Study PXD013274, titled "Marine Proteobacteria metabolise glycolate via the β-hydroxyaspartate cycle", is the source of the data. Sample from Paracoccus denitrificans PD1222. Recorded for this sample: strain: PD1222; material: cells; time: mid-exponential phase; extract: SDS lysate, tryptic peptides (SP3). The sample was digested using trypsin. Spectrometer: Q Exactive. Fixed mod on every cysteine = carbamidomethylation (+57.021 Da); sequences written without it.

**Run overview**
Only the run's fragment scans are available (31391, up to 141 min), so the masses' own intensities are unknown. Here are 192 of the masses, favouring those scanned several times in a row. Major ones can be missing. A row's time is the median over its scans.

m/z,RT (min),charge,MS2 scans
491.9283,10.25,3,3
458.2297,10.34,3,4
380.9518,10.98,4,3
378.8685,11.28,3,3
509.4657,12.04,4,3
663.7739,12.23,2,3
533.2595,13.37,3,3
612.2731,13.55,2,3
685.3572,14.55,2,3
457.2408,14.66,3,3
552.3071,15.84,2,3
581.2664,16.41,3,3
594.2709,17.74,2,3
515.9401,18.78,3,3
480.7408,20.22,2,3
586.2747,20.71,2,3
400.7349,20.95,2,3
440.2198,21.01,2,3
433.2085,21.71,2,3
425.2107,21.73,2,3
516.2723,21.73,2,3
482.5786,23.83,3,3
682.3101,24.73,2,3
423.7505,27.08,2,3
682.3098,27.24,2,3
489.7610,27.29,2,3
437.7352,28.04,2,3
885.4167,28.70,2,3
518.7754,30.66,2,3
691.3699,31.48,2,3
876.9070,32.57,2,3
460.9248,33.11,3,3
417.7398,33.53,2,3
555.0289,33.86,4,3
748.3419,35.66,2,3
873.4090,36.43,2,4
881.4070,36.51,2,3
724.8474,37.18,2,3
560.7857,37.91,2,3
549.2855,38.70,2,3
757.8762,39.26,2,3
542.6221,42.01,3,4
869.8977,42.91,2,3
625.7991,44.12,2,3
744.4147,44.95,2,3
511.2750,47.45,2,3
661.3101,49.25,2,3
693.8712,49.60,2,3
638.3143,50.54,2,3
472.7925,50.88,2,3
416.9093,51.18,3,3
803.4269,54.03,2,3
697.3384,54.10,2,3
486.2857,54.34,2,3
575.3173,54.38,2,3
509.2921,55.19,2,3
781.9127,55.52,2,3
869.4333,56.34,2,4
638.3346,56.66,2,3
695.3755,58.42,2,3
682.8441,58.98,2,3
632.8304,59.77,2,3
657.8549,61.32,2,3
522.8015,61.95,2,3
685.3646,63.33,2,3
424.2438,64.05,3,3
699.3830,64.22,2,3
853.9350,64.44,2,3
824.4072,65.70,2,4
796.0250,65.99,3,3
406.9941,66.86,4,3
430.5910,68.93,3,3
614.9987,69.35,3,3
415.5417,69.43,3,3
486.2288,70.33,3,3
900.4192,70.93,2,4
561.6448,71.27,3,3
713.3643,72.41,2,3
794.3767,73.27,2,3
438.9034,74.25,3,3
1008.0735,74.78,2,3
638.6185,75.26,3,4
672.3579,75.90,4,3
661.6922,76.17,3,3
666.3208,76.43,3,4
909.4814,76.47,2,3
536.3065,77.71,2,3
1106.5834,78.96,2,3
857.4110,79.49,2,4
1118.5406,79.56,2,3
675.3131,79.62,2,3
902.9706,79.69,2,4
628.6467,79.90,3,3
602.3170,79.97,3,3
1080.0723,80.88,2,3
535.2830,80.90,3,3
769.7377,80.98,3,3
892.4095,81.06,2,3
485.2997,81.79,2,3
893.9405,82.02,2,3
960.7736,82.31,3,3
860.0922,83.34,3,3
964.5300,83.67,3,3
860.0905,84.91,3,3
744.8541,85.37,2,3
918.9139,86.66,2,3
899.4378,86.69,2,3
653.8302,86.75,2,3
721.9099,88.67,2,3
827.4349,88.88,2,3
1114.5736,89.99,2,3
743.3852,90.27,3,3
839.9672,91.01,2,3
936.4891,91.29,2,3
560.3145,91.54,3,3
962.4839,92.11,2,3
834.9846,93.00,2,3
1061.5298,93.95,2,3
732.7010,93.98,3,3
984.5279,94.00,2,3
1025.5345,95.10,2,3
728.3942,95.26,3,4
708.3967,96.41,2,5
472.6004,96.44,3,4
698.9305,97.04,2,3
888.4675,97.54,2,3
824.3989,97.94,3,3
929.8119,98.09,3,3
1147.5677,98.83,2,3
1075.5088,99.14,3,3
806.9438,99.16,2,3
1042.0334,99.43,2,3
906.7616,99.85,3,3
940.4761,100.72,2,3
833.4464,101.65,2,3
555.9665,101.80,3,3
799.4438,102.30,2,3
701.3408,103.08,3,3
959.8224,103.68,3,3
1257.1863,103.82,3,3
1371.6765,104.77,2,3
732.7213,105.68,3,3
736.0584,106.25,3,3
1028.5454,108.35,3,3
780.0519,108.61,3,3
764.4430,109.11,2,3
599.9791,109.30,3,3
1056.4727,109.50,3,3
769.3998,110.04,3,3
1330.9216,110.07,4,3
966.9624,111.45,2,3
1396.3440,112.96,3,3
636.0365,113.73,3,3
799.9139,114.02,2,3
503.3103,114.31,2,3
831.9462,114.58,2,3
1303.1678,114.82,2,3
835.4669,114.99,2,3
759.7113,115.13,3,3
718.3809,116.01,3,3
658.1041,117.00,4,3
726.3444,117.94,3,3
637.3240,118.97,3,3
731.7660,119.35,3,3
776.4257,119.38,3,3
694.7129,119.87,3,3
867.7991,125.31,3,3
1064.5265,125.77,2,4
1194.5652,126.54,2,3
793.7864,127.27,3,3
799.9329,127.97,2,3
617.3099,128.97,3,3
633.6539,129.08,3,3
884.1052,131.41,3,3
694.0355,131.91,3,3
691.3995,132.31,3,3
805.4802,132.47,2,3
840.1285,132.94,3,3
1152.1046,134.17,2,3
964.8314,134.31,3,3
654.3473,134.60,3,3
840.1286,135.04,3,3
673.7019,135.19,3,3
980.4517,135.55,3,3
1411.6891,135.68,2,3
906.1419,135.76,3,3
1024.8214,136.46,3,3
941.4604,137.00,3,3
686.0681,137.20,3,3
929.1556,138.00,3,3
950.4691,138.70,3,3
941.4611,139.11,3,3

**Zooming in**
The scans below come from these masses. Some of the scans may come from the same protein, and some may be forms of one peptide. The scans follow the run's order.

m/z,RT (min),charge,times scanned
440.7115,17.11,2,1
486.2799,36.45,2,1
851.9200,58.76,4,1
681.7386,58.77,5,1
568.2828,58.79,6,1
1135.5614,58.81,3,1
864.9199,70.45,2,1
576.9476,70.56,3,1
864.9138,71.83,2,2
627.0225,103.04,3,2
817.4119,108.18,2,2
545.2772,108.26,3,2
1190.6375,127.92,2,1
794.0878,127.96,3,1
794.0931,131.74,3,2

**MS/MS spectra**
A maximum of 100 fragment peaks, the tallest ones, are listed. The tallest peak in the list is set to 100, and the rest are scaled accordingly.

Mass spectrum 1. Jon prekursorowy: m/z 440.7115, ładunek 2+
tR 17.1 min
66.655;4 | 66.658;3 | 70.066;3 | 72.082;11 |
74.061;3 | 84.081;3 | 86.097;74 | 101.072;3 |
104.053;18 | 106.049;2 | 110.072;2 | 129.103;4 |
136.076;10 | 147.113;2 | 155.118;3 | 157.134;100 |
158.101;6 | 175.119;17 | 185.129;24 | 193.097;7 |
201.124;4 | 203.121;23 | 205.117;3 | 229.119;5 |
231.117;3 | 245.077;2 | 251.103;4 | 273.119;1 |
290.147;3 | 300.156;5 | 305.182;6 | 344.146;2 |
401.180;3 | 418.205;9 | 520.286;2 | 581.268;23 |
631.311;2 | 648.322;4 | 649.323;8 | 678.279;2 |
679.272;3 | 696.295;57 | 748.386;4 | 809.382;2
Fragment matches:
imm L/I: 86.097
imm Q: 101.072
imm Y: 136.076
a2: 157.134
y1: 175.119
b2: 185.129
int. LD-CO: 201.124
int. LD: 229.119
y2-NH3: 273.119
y2: 290.147
b3: 300.156
y3-NH3: 401.180
y3: 418.205
y4: 581.268
y5-H2O: 678.279
y5-NH3: 679.272
y5: 696.295
y6: 809.382
Possible peptides: {"ALDYQDR": "99%"}
Protein: 4-hydroxy-tetrahydrodipicolinate synthase (dapA, A1AZX2)

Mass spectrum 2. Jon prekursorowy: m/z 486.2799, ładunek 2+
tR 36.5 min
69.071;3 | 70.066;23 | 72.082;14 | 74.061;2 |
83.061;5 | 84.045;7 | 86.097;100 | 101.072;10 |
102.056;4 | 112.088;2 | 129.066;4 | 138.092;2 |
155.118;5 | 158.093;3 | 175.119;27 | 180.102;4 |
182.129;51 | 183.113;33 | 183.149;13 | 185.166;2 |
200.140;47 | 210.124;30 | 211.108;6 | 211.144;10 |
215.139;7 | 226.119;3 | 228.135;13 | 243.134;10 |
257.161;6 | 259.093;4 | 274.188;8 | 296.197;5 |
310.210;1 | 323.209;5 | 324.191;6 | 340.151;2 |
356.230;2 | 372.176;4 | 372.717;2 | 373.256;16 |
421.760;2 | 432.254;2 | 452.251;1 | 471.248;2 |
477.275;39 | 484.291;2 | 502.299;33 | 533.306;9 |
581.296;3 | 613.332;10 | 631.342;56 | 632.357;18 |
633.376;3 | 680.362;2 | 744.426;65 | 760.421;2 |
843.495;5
Fragment matches:
imm V: 72.082
imm E-H2O: 84.045
imm L/I: 86.097
a1: 101.072
imm E: 102.056
imm R-NH3: 112.088
y1-NH3: 158.093
y1: 175.119
a2: 200.140
b2-H2O: 210.124
b2-NH3: 211.108
int. IE-CO: 215.139
b2: 228.135
int. IE: 243.134
y2-NH3: 257.161
int. EE: 259.093
y2: 274.188
b3-H2O: 323.209
b3-NH3: 324.191
y3-NH3: 356.230
int. IEE: 372.176
y6²⁺: 372.717
y3: 373.256
b4-H2O: 452.251
int. VIEE: 471.248
prec-H2O²⁺: 477.275
y4-H2O: 484.291
y4: 502.299
b5-H2O: 581.296
y5-H2O: 613.332
y5: 631.342
b6-H2O: 680.362
y6: 744.426
y7: 843.495
Possible peptides: {"QVIEEVVR": "99%"}
Protein: 4-hydroxy-tetrahydrodipicolinate synthase (dapA, A1AZX2)

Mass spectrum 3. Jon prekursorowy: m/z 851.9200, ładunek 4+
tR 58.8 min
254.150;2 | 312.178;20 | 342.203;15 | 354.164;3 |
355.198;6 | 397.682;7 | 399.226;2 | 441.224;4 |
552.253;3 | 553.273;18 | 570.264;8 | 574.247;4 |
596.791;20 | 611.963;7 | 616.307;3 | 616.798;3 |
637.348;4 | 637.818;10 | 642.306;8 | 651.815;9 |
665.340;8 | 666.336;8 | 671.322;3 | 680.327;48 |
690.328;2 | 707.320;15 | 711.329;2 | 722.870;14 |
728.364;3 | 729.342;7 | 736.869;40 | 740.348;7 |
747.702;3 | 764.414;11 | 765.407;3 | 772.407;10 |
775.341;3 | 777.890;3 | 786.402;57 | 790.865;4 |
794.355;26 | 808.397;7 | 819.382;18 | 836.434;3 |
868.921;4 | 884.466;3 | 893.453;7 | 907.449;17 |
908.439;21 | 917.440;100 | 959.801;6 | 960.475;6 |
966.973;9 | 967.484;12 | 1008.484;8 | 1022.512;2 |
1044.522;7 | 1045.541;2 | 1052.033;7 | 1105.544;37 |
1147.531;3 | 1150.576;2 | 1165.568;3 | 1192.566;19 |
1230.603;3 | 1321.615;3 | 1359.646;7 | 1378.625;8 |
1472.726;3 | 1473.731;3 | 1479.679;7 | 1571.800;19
Fragment matches:
int. PVG: 254.150
y2: 312.178
b3: 342.203
y5²⁺: 354.164
int. PVGT: 355.198
y6²⁺: 397.682
int. SPTL: 399.226
y3: 441.224
y4-H2O: 552.253
y9²⁺: 553.273
y4: 570.264
y10²⁺: 596.791
y17³⁺: 611.963
a5: 637.348
b11²⁺: 651.815
b5: 665.340
b12-H2O²⁺: 671.322
b12²⁺: 680.327
y5: 707.320
b13-NH3²⁺: 728.364
b13²⁺: 736.869
y13²⁺: 740.348
b6: 764.414
b14-NH3²⁺: 777.890
b14²⁺: 786.402
y14²⁺: 790.865
y6: 794.355
y15²⁺: 819.382
y16²⁺: 868.921
b16²⁺: 884.466
b7: 893.453
y7: 907.449
y17-H2O²⁺: 908.439
y17²⁺: 917.440
y27³⁺: 959.801
y18²⁺: 966.973
y8: 1008.484
y20²⁺: 1052.033
y9: 1105.544
b22²⁺: 1150.576
b10: 1165.568
y10: 1192.566
y11: 1321.615
b12: 1359.646
y12: 1378.625
b13: 1472.726
b28-H2O²⁺: 1473.731
y13: 1479.679
b14: 1571.800
Possible peptides: {"LVEWHVEQGSHGLVPVGTTGESPTLSHEEHR": "99%"}
Protein: 4-hydroxy-tetrahydrodipicolinate synthase (dapA, A1AZX2)

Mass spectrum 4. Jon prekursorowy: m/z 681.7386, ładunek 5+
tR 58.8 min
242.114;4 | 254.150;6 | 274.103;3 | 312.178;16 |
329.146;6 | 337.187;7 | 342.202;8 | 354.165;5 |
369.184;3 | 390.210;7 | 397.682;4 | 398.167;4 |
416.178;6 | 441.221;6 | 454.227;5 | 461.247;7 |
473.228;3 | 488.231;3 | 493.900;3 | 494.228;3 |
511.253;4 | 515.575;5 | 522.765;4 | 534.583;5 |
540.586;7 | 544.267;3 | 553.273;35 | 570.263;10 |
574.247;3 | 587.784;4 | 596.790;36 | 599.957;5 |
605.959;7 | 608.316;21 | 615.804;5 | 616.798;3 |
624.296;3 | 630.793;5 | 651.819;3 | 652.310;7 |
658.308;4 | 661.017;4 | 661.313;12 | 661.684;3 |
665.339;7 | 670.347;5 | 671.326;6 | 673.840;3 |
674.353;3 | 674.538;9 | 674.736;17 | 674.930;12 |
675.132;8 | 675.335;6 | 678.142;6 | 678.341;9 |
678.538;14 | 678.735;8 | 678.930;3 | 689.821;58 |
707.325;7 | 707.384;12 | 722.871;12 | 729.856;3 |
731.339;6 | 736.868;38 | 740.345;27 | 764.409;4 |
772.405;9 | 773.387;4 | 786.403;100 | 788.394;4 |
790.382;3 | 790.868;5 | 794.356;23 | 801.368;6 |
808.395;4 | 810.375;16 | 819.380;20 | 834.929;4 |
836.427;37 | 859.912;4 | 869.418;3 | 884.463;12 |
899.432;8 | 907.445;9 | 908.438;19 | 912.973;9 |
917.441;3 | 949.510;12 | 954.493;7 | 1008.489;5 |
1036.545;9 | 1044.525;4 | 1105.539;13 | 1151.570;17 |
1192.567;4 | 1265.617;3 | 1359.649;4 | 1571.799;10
The same neutral mass as scan 3, in a different charge state and at about the same time. The peaks in common include that scan's y9, y9²⁺, y10, y10²⁺, y13²⁺, y14²⁺, y15²⁺ and y17²⁺.
Fragment matches:
int. PVG: 254.150
int. GES: 274.103
y2: 312.178
b3: 342.202
y5²⁺: 354.165
y9³⁺: 369.184
y6²⁺: 397.682
y3: 441.221
y7²⁺: 454.227
y13³⁺: 493.900
y9-H2O²⁺: 544.267
y9²⁺: 553.273
y4: 570.263
y10-H2O²⁺: 587.784
y10²⁺: 596.790
b11²⁺: 651.819
y11-H2O²⁺: 652.310
y11²⁺: 661.313
b5: 665.339
b12-H2O²⁺: 671.326
prec-H2O⁵⁺: 678.142
prec-H2O⁵⁺ isotope: 678.341
prec-H2O⁵⁺ 2nd isotope: 678.538
prec-H2O⁵⁺ 3rd isotope: 678.735
y12²⁺: 689.821
y5: 707.325
y13-H2O²⁺: 731.339
b13²⁺: 736.868
y13²⁺: 740.345
b6: 764.409
b14²⁺: 786.403
y14²⁺: 790.868
y6: 794.356
y15-H2O²⁺: 810.375
y15²⁺: 819.380
b15²⁺: 834.929
y16-H2O²⁺: 859.912
b16²⁺: 884.463
y7: 907.445
y17-H2O²⁺: 908.438
b17²⁺: 912.973
y17²⁺: 917.441
b18-H2O²⁺: 954.493
y8: 1008.489
y9: 1105.539
y10: 1192.567
b12: 1359.649
b14: 1571.799
Possible peptides: {"LVEWHVEQGSHGLVPVGTTGESPTLSHEEHR": "99%"}
Protein: 4-hydroxy-tetrahydrodipicolinate synthase (dapA, A1AZX2)

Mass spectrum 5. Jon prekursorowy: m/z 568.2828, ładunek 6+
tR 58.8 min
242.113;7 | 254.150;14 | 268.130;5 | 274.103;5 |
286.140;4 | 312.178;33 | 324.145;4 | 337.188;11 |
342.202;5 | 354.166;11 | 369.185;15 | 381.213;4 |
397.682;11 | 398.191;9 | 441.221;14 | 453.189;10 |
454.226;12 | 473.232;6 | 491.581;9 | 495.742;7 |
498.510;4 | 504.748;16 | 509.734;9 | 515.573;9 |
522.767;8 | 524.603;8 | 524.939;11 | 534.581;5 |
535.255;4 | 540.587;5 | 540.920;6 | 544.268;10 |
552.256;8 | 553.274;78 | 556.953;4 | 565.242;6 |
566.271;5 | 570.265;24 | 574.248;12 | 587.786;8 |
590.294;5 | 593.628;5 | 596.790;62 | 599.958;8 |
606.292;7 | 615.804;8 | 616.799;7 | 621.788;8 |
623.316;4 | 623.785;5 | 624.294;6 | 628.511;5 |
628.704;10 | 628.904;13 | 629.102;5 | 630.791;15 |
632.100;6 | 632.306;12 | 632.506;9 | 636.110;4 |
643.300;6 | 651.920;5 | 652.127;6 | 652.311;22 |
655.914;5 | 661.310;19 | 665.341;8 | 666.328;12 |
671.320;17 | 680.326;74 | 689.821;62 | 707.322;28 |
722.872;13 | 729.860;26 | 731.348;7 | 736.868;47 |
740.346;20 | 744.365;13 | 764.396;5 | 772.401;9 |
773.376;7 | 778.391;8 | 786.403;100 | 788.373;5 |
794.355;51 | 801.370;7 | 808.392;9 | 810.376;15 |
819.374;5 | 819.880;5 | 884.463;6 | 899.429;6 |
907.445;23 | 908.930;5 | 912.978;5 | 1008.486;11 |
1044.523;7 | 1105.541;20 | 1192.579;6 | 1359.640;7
Same neutral mass as scan 3, at another charge and at about the same time. The peaks in common include that scan's y7, y8, y9, y9²⁺, y10, y10²⁺, y13²⁺ and y15²⁺.
Fragment matches:
int. PVG: 254.150
int. SPT-H2O: 268.130
int. GES: 274.103
int. SPT: 286.140
y2: 312.178
int. WH: 324.145
b3: 342.202
y5²⁺: 354.166
y9³⁺: 369.185
y6²⁺: 397.682
y10³⁺: 398.191
y3: 441.221
int. EWH: 453.189
y7²⁺: 454.226
b13³⁺: 491.581
y8-H2O²⁺: 495.742
y8²⁺: 504.748
b14³⁺: 524.603
b14³⁺ isotope: 524.939
y9-H2O²⁺: 544.268
y4-H2O: 552.256
y9²⁺: 553.274
b15³⁺: 556.953
y4: 570.265
y10-H2O²⁺: 587.786
y10²⁺: 596.790
b11-NH3²⁺: 643.300
y11-H2O²⁺: 652.311
y11²⁺: 661.310
b5: 665.341
b12-H2O²⁺: 671.320
b12²⁺: 680.326
y12²⁺: 689.821
y5: 707.322
y13-H2O²⁺: 731.348
b13²⁺: 736.868
y13²⁺: 740.346
b14²⁺: 786.403
y6: 794.355
y15-H2O²⁺: 810.376
y15²⁺: 819.374
y15²⁺ isotope: 819.880
b16²⁺: 884.463
y7: 907.445
y17-NH3²⁺: 908.930
b17²⁺: 912.978
y8: 1008.486
y9: 1105.541
y10: 1192.579
b12: 1359.640
Possible peptides: {"LVEWHVEQGSHGLVPVGTTGESPTLSHEEHR": "99%"}
Protein: 4-hydroxy-tetrahydrodipicolinate synthase (dapA, A1AZX2)

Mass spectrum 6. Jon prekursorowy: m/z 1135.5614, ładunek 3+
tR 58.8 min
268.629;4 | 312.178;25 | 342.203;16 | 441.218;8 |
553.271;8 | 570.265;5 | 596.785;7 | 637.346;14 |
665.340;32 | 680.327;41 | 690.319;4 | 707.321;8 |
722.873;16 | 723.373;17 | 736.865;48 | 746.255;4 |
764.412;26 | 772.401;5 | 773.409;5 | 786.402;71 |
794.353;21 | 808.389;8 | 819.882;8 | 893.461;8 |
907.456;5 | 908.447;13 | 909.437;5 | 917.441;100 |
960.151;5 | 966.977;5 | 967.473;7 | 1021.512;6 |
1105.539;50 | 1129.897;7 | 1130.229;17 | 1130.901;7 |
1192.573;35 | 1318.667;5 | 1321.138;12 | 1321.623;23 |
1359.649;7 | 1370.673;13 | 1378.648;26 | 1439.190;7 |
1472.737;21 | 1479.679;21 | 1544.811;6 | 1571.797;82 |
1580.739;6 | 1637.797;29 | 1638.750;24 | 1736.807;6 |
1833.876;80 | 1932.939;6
Same neutral mass as scan 4, at another charge and at about the same time. Shared peaks include that scan's y4, y5, y6, y9, y9²⁺, y10, y10²⁺ and y17²⁺.
Fragment matches:
y2: 312.178
b3: 342.203
y3: 441.218
y9²⁺: 553.271
y4: 570.265
y10²⁺: 596.785
a5: 637.346
b5: 665.340
b12²⁺: 680.327
y5: 707.321
b13²⁺: 736.865
b6: 764.412
b14²⁺: 786.402
y6: 794.353
b7: 893.461
y17-H2O²⁺: 908.447
y17²⁺: 917.441
y18²⁺: 966.977
y18²⁺ isotope: 967.473
b8: 1021.512
y9: 1105.539
prec-NH3³⁺: 1129.897
prec-NH3³⁺ isotope: 1130.229
y10: 1192.573
y25²⁺: 1321.138
y11: 1321.623
b12: 1359.649
y26²⁺: 1370.673
y12: 1378.648
y27²⁺: 1439.190
b13: 1472.737
y13: 1479.679
b14: 1571.797
y14: 1580.739
y30-NH3²⁺: 1637.797
y16: 1736.807
y17: 1833.876
y18: 1932.939
Possible peptides: {"LVEWHVEQGSHGLVPVGTTGESPTLSHEEHR": "99%"}
Protein: 4-hydroxy-tetrahydrodipicolinate synthase (dapA, A1AZX2)

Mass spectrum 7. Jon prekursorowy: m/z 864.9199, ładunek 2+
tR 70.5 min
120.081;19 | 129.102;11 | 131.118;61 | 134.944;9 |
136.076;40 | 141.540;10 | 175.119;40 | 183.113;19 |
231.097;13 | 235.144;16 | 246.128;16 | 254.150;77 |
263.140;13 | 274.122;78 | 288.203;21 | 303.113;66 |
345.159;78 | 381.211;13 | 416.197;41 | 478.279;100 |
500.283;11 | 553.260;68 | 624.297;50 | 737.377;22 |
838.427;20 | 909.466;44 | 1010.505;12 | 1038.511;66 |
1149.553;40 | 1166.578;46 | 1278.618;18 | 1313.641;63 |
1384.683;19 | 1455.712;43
Fragment matches:
imm F: 120.081
y1-H2O: 129.102
imm Y: 136.076
a2: 246.128
b2: 274.122
int. CAA: 303.113
b3: 345.159
y3: 381.211
b4: 416.197
y5: 553.260
y6: 624.297
y7: 737.377
y8: 838.427
y9: 909.466
y10: 1038.511
y11-NH3: 1149.553
y11: 1166.578
y12: 1313.641
y13: 1384.683
y14: 1455.712
Possible peptides: {"LCAAFQEATLAGDYAK": "99%"}
Protein: 4-hydroxy-tetrahydrodipicolinate synthase (dapA, A1AZX2)

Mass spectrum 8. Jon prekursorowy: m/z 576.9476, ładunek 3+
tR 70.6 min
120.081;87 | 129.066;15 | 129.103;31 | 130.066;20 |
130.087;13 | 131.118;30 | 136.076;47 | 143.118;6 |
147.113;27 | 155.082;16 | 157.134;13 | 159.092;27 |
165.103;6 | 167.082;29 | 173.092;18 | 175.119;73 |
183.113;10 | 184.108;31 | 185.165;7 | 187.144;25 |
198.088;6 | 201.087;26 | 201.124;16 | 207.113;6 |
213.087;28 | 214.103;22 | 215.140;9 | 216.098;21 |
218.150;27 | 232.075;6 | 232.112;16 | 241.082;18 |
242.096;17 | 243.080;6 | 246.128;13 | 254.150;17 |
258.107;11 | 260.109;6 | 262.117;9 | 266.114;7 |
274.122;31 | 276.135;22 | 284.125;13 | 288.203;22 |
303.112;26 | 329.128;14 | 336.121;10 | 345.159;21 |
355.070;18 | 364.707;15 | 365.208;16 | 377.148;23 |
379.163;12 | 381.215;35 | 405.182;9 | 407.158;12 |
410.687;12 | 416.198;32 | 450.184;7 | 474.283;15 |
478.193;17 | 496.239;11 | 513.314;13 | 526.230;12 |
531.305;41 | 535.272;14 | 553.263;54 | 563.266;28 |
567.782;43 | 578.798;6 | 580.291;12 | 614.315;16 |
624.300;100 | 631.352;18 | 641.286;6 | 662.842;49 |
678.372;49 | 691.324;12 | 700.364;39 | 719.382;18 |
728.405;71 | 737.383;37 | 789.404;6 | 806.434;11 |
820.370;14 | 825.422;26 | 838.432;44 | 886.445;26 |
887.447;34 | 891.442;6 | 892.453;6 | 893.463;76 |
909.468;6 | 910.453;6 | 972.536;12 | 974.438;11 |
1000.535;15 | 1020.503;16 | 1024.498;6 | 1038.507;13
The same neutral mass as scan 7, at another charge and at about the same time. The peaks in common include scan 7's b4, y3, y5, y6, y7, y8, y9 and y10.
Fragment matches:
imm F: 120.081
y1-H2O: 129.103
y1-NH3: 130.087
imm Y: 136.076
y1: 147.113
y2-NH3: 201.124
y2: 218.150
a2: 246.128
b2: 274.122
int. CAA: 303.112
int. GDY: 336.121
b3: 345.159
y3: 381.215
int. AGDY: 407.158
b4: 416.198
int. CAAF: 450.184
y4: 496.239
a5: 535.272
y5: 553.263
b5: 563.266
y6: 624.300
b6: 691.324
y7: 737.383
b7: 820.370
y8: 838.432
y9-NH3: 892.453
y9: 909.468
b9-H2O: 974.438
y10-H2O: 1020.503
y10: 1038.507
Possible peptides: {"LCAAFQEATLAGDYAK": "99%"}
Protein: 4-hydroxy-tetrahydrodipicolinate synthase (dapA, A1AZX2)

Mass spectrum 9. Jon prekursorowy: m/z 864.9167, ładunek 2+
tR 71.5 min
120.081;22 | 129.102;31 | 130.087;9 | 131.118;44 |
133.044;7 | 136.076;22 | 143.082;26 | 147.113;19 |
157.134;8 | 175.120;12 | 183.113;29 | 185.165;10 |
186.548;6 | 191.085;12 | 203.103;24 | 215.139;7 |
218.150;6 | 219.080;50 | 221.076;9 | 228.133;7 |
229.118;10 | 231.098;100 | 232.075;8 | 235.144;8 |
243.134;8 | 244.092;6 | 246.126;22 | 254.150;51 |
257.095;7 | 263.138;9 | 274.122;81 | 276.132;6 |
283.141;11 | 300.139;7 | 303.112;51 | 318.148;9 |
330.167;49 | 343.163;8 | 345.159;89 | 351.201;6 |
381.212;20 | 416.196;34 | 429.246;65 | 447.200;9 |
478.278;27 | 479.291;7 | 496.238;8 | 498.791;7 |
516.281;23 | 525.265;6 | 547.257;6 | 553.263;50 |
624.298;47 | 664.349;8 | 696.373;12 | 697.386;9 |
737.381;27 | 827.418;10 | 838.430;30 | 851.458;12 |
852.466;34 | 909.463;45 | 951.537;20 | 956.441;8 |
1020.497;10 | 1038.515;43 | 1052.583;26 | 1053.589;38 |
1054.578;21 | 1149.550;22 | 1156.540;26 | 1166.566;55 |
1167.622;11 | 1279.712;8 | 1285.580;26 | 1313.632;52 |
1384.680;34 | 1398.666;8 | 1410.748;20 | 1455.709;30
Same neutral mass as scan 8, in a different charge state. The peaks in common include scan 8's y3, y4, y5, y6, y7, y8, y9 and y10.
Fragment matches:
imm F: 120.081
y1-H2O: 129.102
y1-NH3: 130.087
imm C(cam): 133.044
imm Y: 136.076
int. AA: 143.082
y1: 147.113
int. TL: 215.139
y2: 218.150
int. CA: 232.075
int. AGD: 244.092
a2: 246.126
b2: 274.122
int. FQ: 276.132
int. CAA: 303.112
b3: 345.159
y3: 381.212
b4: 416.196
y4: 496.238
y5: 553.263
y6: 624.298
y7: 737.381
y8: 838.430
y9: 909.463
y10-H2O: 1020.497
y10: 1038.515
y11-NH3: 1149.550
y11: 1166.566
y12: 1313.632
y13: 1384.680
y14: 1455.709
Possible peptides: {"LCAAFQEATLAGDYAK": "99%"}
Protein: 4-hydroxy-tetrahydrodipicolinate synthase (dapA, A1AZX2)

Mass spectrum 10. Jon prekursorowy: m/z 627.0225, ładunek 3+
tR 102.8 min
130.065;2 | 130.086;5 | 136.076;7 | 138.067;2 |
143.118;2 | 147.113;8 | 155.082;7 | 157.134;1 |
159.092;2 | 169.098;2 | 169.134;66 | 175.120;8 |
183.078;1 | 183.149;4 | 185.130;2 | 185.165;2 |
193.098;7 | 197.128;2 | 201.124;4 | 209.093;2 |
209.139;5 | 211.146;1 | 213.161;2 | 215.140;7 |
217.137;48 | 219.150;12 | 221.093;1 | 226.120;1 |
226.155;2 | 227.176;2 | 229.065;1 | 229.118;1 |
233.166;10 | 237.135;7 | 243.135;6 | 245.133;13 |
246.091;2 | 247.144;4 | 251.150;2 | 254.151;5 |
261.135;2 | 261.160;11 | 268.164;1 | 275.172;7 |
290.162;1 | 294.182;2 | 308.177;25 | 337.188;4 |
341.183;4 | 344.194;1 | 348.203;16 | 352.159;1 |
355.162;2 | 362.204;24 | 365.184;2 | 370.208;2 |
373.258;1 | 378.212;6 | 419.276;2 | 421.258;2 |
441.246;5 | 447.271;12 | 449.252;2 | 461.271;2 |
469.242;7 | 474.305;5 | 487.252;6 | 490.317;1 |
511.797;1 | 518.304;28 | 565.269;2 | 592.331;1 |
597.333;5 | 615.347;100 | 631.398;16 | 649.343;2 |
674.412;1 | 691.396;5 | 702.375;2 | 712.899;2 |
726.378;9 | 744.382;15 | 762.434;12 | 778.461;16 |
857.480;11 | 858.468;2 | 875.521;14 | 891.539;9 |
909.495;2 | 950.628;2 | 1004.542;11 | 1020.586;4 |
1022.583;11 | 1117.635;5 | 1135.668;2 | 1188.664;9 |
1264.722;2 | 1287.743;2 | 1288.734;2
Fragment matches:
y1-NH3: 130.086
y1: 147.113
int. PG: 155.082
int. AI-CO: 157.134
int. PL-CO: 183.149
int. AI: 185.130
y2-NH3: 201.124
int. HV-CO: 209.139
int. PL: 211.146
int. LE-CO: 215.140
a2: 217.137
int. IF-CO: 233.166
int. HV: 237.135
int. LE: 243.135
b2: 245.133
int. LH: 251.150
int. PGV: 254.151
int. IF: 261.160
y3: 275.172
y7²⁺: 308.177
int. PGVS: 341.183
y4-H2O: 344.194
int. PLH: 348.203
y4: 362.204
int. LHVA: 421.258
int. PLHV: 447.271
y5: 461.271
int. PGVSGA: 469.242
b9²⁺: 511.797
b5: 592.331
y7-H2O: 597.333
y7: 615.347
int. PLHVAI: 631.398
b6: 691.396
y14²⁺: 712.899
y8-H2O: 726.378
y8: 744.382
b7: 762.434
y9: 857.480
b8: 875.521
y10: 1004.542
b9: 1022.583
y11: 1117.635
b10: 1135.668
y12: 1188.664
b11: 1264.722
y13: 1287.743
Possible peptides: {"LMPLHVAIFLEPGVSGAK": "99%"}
Protein: 4-hydroxy-tetrahydrodipicolinate synthase (dapA, A1AZX2)

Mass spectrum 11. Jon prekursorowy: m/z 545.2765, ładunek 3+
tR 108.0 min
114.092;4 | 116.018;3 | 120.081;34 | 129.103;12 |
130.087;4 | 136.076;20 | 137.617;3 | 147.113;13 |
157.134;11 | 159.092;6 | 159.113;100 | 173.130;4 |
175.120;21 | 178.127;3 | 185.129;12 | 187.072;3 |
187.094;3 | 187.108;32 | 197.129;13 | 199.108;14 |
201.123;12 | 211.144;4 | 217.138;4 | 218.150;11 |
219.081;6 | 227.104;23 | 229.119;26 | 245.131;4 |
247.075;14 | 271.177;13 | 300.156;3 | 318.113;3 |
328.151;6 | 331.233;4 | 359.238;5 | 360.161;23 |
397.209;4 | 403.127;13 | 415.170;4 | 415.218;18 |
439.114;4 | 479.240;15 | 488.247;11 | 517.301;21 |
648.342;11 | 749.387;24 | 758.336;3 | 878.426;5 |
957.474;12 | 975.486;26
Fragment matches:
y1-H2O: 129.103
y1-NH3: 130.087
y1: 147.113
int. LA-CO: 157.134
a2: 159.113
int. LA: 185.129
int. GE: 187.072
b2: 187.108
int. PE-CO: 199.108
y2-NH3: 201.123
int. LP: 211.144
int. ML-CO: 217.138
y2: 218.150
int. DM-CO: 219.081
int. PE: 227.104
int. ID: 229.119
int. ML: 245.131
int. DM: 247.075
int. GEL: 300.156
int. MGE: 318.113
int. PET: 328.151
y3: 331.233
int. IDM: 360.161
b4-H2O: 397.209
b4: 415.218
y9-H2O²⁺: 479.240
y9²⁺: 488.247
y5: 517.301
y6: 648.342
y7: 749.387
y8: 878.426
y9-H2O: 957.474
y9: 975.486
Possible peptides: {"SVIDMLPETMGELAK": "99%"}
Protein: 4-hydroxy-tetrahydrodipicolinate synthase (dapA, A1AZX2)

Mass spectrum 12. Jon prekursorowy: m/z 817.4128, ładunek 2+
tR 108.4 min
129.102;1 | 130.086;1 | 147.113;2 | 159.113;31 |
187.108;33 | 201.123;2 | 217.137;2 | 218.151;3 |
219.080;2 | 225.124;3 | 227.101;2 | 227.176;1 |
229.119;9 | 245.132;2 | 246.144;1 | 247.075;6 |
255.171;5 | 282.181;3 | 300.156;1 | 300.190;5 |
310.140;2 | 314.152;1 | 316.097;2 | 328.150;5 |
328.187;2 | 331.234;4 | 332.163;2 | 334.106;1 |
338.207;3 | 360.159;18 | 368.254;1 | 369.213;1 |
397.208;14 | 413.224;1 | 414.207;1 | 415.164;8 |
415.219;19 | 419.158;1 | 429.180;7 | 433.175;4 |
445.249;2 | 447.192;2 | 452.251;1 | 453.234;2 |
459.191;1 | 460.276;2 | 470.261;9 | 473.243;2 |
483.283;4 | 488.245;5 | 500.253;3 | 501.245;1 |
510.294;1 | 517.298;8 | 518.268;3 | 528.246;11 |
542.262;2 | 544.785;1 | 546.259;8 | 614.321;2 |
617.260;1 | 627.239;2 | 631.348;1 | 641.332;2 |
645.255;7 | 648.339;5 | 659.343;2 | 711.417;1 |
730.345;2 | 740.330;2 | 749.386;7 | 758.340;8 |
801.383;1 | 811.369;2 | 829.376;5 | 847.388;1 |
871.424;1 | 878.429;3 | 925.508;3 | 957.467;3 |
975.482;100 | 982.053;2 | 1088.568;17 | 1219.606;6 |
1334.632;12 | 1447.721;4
The same neutral mass as scan 11, at another charge and at about the same time. The peaks in common include that scan's y2, y3, y5, y6, y7, y8, y9 and y9²⁺.
Fragment matches:
y1-H2O: 129.102
y1-NH3: 130.086
y1: 147.113
a2: 159.113
b2: 187.108
y2-NH3: 201.123
int. ML-CO: 217.137
y2: 218.151
int. DM-CO: 219.080
int. PE: 227.101
int. ID: 229.119
int. ML: 245.132
int. DM: 247.075
b3-H2O: 282.181
int. GEL: 300.156
b3: 300.190
int. PET-H2O: 310.140
int. PET: 328.150
int. VID: 328.187
y3: 331.234
int. IDM: 360.159
b4-H2O: 397.208
b4: 415.219
int. ETMG: 419.158
int. PETM: 459.191
y4: 460.276
int. IDML: 473.243
y9²⁺: 488.245
y5: 517.298
a5: 518.268
b5-H2O: 528.246
y10²⁺: 544.785
b5: 546.259
a6: 631.348
b6-H2O: 641.332
int. PETMGE: 645.255
y6: 648.339
b6: 659.343
y7: 749.386
y8: 878.429
y9-H2O: 957.467
y9: 975.482
y10: 1088.568
y11: 1219.606
y12: 1334.632
y13: 1447.721
Possible peptides: {"SVIDMLPETMGELAK": "99%"}
Protein: 4-hydroxy-tetrahydrodipicolinate synthase (dapA, A1AZX2)

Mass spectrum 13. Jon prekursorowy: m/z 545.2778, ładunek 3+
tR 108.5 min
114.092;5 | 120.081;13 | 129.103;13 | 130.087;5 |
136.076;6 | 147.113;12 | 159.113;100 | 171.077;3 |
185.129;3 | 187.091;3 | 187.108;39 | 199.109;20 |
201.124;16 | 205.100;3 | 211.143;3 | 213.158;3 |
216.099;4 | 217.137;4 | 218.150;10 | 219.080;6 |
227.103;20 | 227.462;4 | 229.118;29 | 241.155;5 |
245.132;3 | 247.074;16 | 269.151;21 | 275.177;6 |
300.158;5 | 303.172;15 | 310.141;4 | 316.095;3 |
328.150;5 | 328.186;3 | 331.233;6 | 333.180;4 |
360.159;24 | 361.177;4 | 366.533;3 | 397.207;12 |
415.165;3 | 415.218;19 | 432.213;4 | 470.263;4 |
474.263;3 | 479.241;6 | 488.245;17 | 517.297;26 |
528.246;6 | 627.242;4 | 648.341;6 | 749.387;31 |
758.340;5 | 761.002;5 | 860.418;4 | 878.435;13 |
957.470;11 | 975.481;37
The same neutral mass as scan 12, in a different charge state and at about the same time. Recurring here: that scan's y2, y3, y5, y6, y7, y8, y9 and y9²⁺.
Fragment matches:
y1-H2O: 129.103
y1-NH3: 130.087
y1: 147.113
a2: 159.113
int. LA: 185.129
b2: 187.108
int. PE-CO: 199.109
y2-NH3: 201.124
int. LP: 211.143
int. VI: 213.158
int. ML-CO: 217.137
y2: 218.150
int. DM-CO: 219.080
int. PE: 227.103
int. ID: 229.118
int. ML: 245.132
int. DM: 247.074
int. GEL: 300.158
int. PET-H2O: 310.141
int. PET: 328.150
int. VID: 328.186
y3: 331.233
int. IDM: 360.159
b4-H2O: 397.207
b4: 415.218
y9-H2O²⁺: 479.241
y9²⁺: 488.245
y5: 517.297
b5-H2O: 528.246
y6: 648.341
y7: 749.387
y8-H2O: 860.418
y8: 878.435
y9-H2O: 957.470
y9: 975.481
Possible peptides: {"SVIDMLPETMGELAK": "99%"}
Protein: 4-hydroxy-tetrahydrodipicolinate synthase (dapA, A1AZX2)

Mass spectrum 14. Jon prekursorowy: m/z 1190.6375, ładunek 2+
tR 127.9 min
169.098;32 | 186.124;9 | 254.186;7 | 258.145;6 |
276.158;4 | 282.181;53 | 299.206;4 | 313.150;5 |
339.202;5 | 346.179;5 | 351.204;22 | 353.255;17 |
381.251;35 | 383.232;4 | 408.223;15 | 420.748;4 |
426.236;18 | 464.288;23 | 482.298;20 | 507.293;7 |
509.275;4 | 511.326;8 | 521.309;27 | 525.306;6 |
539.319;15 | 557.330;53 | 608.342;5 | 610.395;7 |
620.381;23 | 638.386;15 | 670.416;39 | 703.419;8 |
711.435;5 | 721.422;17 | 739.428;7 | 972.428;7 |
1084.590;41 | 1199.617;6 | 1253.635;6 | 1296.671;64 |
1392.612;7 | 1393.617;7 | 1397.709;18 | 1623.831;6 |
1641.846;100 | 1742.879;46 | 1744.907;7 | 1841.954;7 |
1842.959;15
Fragment matches:
int. PA: 169.098
b3: 258.145
y2: 276.158
int. LPA: 282.181
int. TPF: 346.179
int. PALV: 381.251
b5-H2O: 408.223
b5: 426.236
int. PALVT: 482.298
a6: 511.326
b6-H2O: 521.309
b6: 539.319
y5: 557.330
a7: 610.395
b7-H2O: 620.381
b7: 638.386
y6: 670.416
a8: 711.435
b8-H2O: 721.422
b8: 739.428
b11: 1084.590
y11: 1199.617
b13: 1296.671
y13: 1397.709
y15-H2O: 1623.831
y15: 1641.846
y16: 1742.879
y17: 1841.954
y17 isotope: 1842.959
Possible peptides: {"GSLPALVTPFTPDGELDLPALEK": "99%"}
Protein: 4-hydroxy-tetrahydrodipicolinate synthase (dapA, A1AZX2)

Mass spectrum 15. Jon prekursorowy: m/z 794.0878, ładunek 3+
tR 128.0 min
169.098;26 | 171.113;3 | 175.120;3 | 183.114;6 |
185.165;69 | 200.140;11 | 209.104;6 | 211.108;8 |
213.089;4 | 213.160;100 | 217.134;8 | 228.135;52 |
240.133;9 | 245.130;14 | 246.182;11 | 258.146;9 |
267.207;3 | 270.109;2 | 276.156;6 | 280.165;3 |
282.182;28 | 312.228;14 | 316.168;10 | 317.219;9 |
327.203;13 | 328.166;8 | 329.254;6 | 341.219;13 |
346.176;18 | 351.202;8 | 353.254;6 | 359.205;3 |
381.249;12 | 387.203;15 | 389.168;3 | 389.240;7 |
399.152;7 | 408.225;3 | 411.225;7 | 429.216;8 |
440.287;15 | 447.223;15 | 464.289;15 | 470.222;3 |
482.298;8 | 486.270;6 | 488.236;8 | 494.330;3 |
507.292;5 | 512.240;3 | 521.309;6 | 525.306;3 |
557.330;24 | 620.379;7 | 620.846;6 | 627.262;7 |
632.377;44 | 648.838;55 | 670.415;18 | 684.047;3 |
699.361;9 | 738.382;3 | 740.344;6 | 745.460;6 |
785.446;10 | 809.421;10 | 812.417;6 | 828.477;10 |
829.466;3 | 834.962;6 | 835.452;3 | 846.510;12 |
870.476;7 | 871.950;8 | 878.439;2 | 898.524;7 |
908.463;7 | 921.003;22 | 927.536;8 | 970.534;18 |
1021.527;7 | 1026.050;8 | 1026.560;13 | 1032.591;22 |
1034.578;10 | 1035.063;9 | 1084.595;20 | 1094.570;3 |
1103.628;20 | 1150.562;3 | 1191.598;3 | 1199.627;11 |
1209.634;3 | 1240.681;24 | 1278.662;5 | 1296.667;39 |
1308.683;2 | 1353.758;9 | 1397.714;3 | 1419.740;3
Same neutral mass as scan 14, in a different charge state and at about the same time. The peaks in common include that scan's b3, b11, b13, y2, y5, y6, y11 and y13.
Fragment matches:
b3-H2O: 240.133
b3: 258.146
int. PDG: 270.109
y2: 276.156
int. LPA: 282.182
y6-NH3²⁺: 327.203
int. TPF-H2O: 328.166
int. TPF: 346.176
int. PALV: 381.249
y3: 389.240
int. PDGE: 399.152
b5-H2O: 408.225
int. PALE: 411.225
int. TPFT: 447.223
int. PALVT: 482.298
b6-H2O: 521.309
y5: 557.330
b7-H2O: 620.379
int. PDGELD: 627.262
y12²⁺: 648.838
y6: 670.415
y13²⁺: 699.361
y7: 785.446
y15-H2O²⁺: 812.417
y16²⁺: 871.950
y8: 898.524
b11: 1084.595
y11: 1199.627
b13-H2O: 1278.662
b13: 1296.667
y13: 1397.714
Possible peptides: {"GSLPALVTPFTPDGELDLPALEK": "90%"}
Protein: 4-hydroxy-tetrahydrodipicolinate synthase (dapA, A1AZX2)
Further peaks fit a co-eluting peptide: VLVQVTATDVIHAWTIPAFAVK/3 at m/z 793.79, with b2 213.160, y2 246.182, b3 312.228, y3 317.219, b4 440.287, y4 464.289, y6 632.377, y7 745.460, y8 846.510, y9 1032.591, y10 1103.628, y11 1240.681

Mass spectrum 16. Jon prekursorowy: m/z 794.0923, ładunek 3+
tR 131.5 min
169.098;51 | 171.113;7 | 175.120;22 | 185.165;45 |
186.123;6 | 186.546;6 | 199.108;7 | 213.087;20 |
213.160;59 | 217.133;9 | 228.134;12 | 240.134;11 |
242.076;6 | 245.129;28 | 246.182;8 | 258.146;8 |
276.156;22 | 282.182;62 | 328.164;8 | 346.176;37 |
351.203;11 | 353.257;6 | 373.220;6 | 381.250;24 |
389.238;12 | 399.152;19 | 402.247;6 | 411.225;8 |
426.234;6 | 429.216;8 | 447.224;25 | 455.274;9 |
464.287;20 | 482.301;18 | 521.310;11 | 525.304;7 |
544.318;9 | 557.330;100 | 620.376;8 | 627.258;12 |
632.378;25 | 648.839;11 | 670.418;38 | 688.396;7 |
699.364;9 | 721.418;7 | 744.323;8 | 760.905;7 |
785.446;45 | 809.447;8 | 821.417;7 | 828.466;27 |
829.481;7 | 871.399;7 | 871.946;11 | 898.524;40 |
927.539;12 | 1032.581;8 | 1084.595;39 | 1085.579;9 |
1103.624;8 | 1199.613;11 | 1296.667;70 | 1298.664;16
The same neutral mass as scan 14, in a different charge state, but 4 min later. The peaks in common include scan 14's b3, b5, b11, b13, y2, y5, y6 and y11.
Fragment matches:
b3-H2O: 240.134
b3: 258.146
y2: 276.156
int. LPA: 282.182
int. TPF-H2O: 328.164
int. TPF: 346.176
int. PALV: 381.250
y3: 389.238
int. PDGE: 399.152
int. PALE: 411.225
b5: 426.234
int. TPFT: 447.224
b6-H2O: 521.310
y5: 557.330
b7-H2O: 620.376
int. PDGELD: 627.258
y12²⁺: 648.839
y6: 670.418
y13²⁺: 699.364
b8-H2O: 721.418
y7: 785.446
y15²⁺: 821.417
y16²⁺: 871.946
y8: 898.524
b11: 1084.595
y11: 1199.613
b13: 1296.667
Possible peptides: {"GSLPALVTPFTPDGELDLPALEK": "99%"}
Protein: 4-hydroxy-tetrahydrodipicolinate synthase (dapA, A1AZX2)
Further peaks fit a co-eluting peptide: VLVQVTATDVIHAWTIPAFAVK/3 at m/z 793.79, with b2 213.160, y2 246.182, y4 464.287, y6 632.378, y9 1032.581, y10 1103.624

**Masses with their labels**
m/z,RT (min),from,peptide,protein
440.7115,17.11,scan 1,ALDYQDR,dapA
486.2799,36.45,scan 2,QVIEEVVR,dapA
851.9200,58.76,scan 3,LVEWHVEQGSHGLVPVGTTGESPTLSHEEHR,dapA
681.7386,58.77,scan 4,LVEWHVEQGSHGLVPVGTTGESPTLSHEEHR,dapA
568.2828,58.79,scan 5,LVEWHVEQGSHGLVPVGTTGESPTLSHEEHR,dapA
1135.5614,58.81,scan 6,LVEWHVEQGSHGLVPVGTTGESPTLSHEEHR,dapA
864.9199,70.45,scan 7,LCAAFQEATLAGDYAK,dapA
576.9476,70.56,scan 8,LCAAFQEATLAGDYAK,dapA
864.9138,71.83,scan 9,LCAAFQEATLAGDYAK,dapA
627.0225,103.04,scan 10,LMPLHVAIFLEPGVSGAK,dapA
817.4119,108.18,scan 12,SVIDMLPETMGELAK,dapA
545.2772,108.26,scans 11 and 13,SVIDMLPETMGELAK,dapA
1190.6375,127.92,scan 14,GSLPALVTPFTPDGELDLPALEK,dapA
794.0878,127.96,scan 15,GSLPALVTPFTPDGELDLPALEK,dapA
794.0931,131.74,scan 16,GSLPALVTPFTPDGELDLPALEK,dapA

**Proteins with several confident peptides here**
- Scans 1, 2, 3, 4, 5, 6, 7, 8, 9, 10, 11, 12, 13, 14, 15 and 16: 7 peptides of 4-hydroxy-tetrahydrodipicolinate synthase (dapA, A1AZX2). These scans cover residues 4-65, 139-153 and 213-253 of its 291 residues.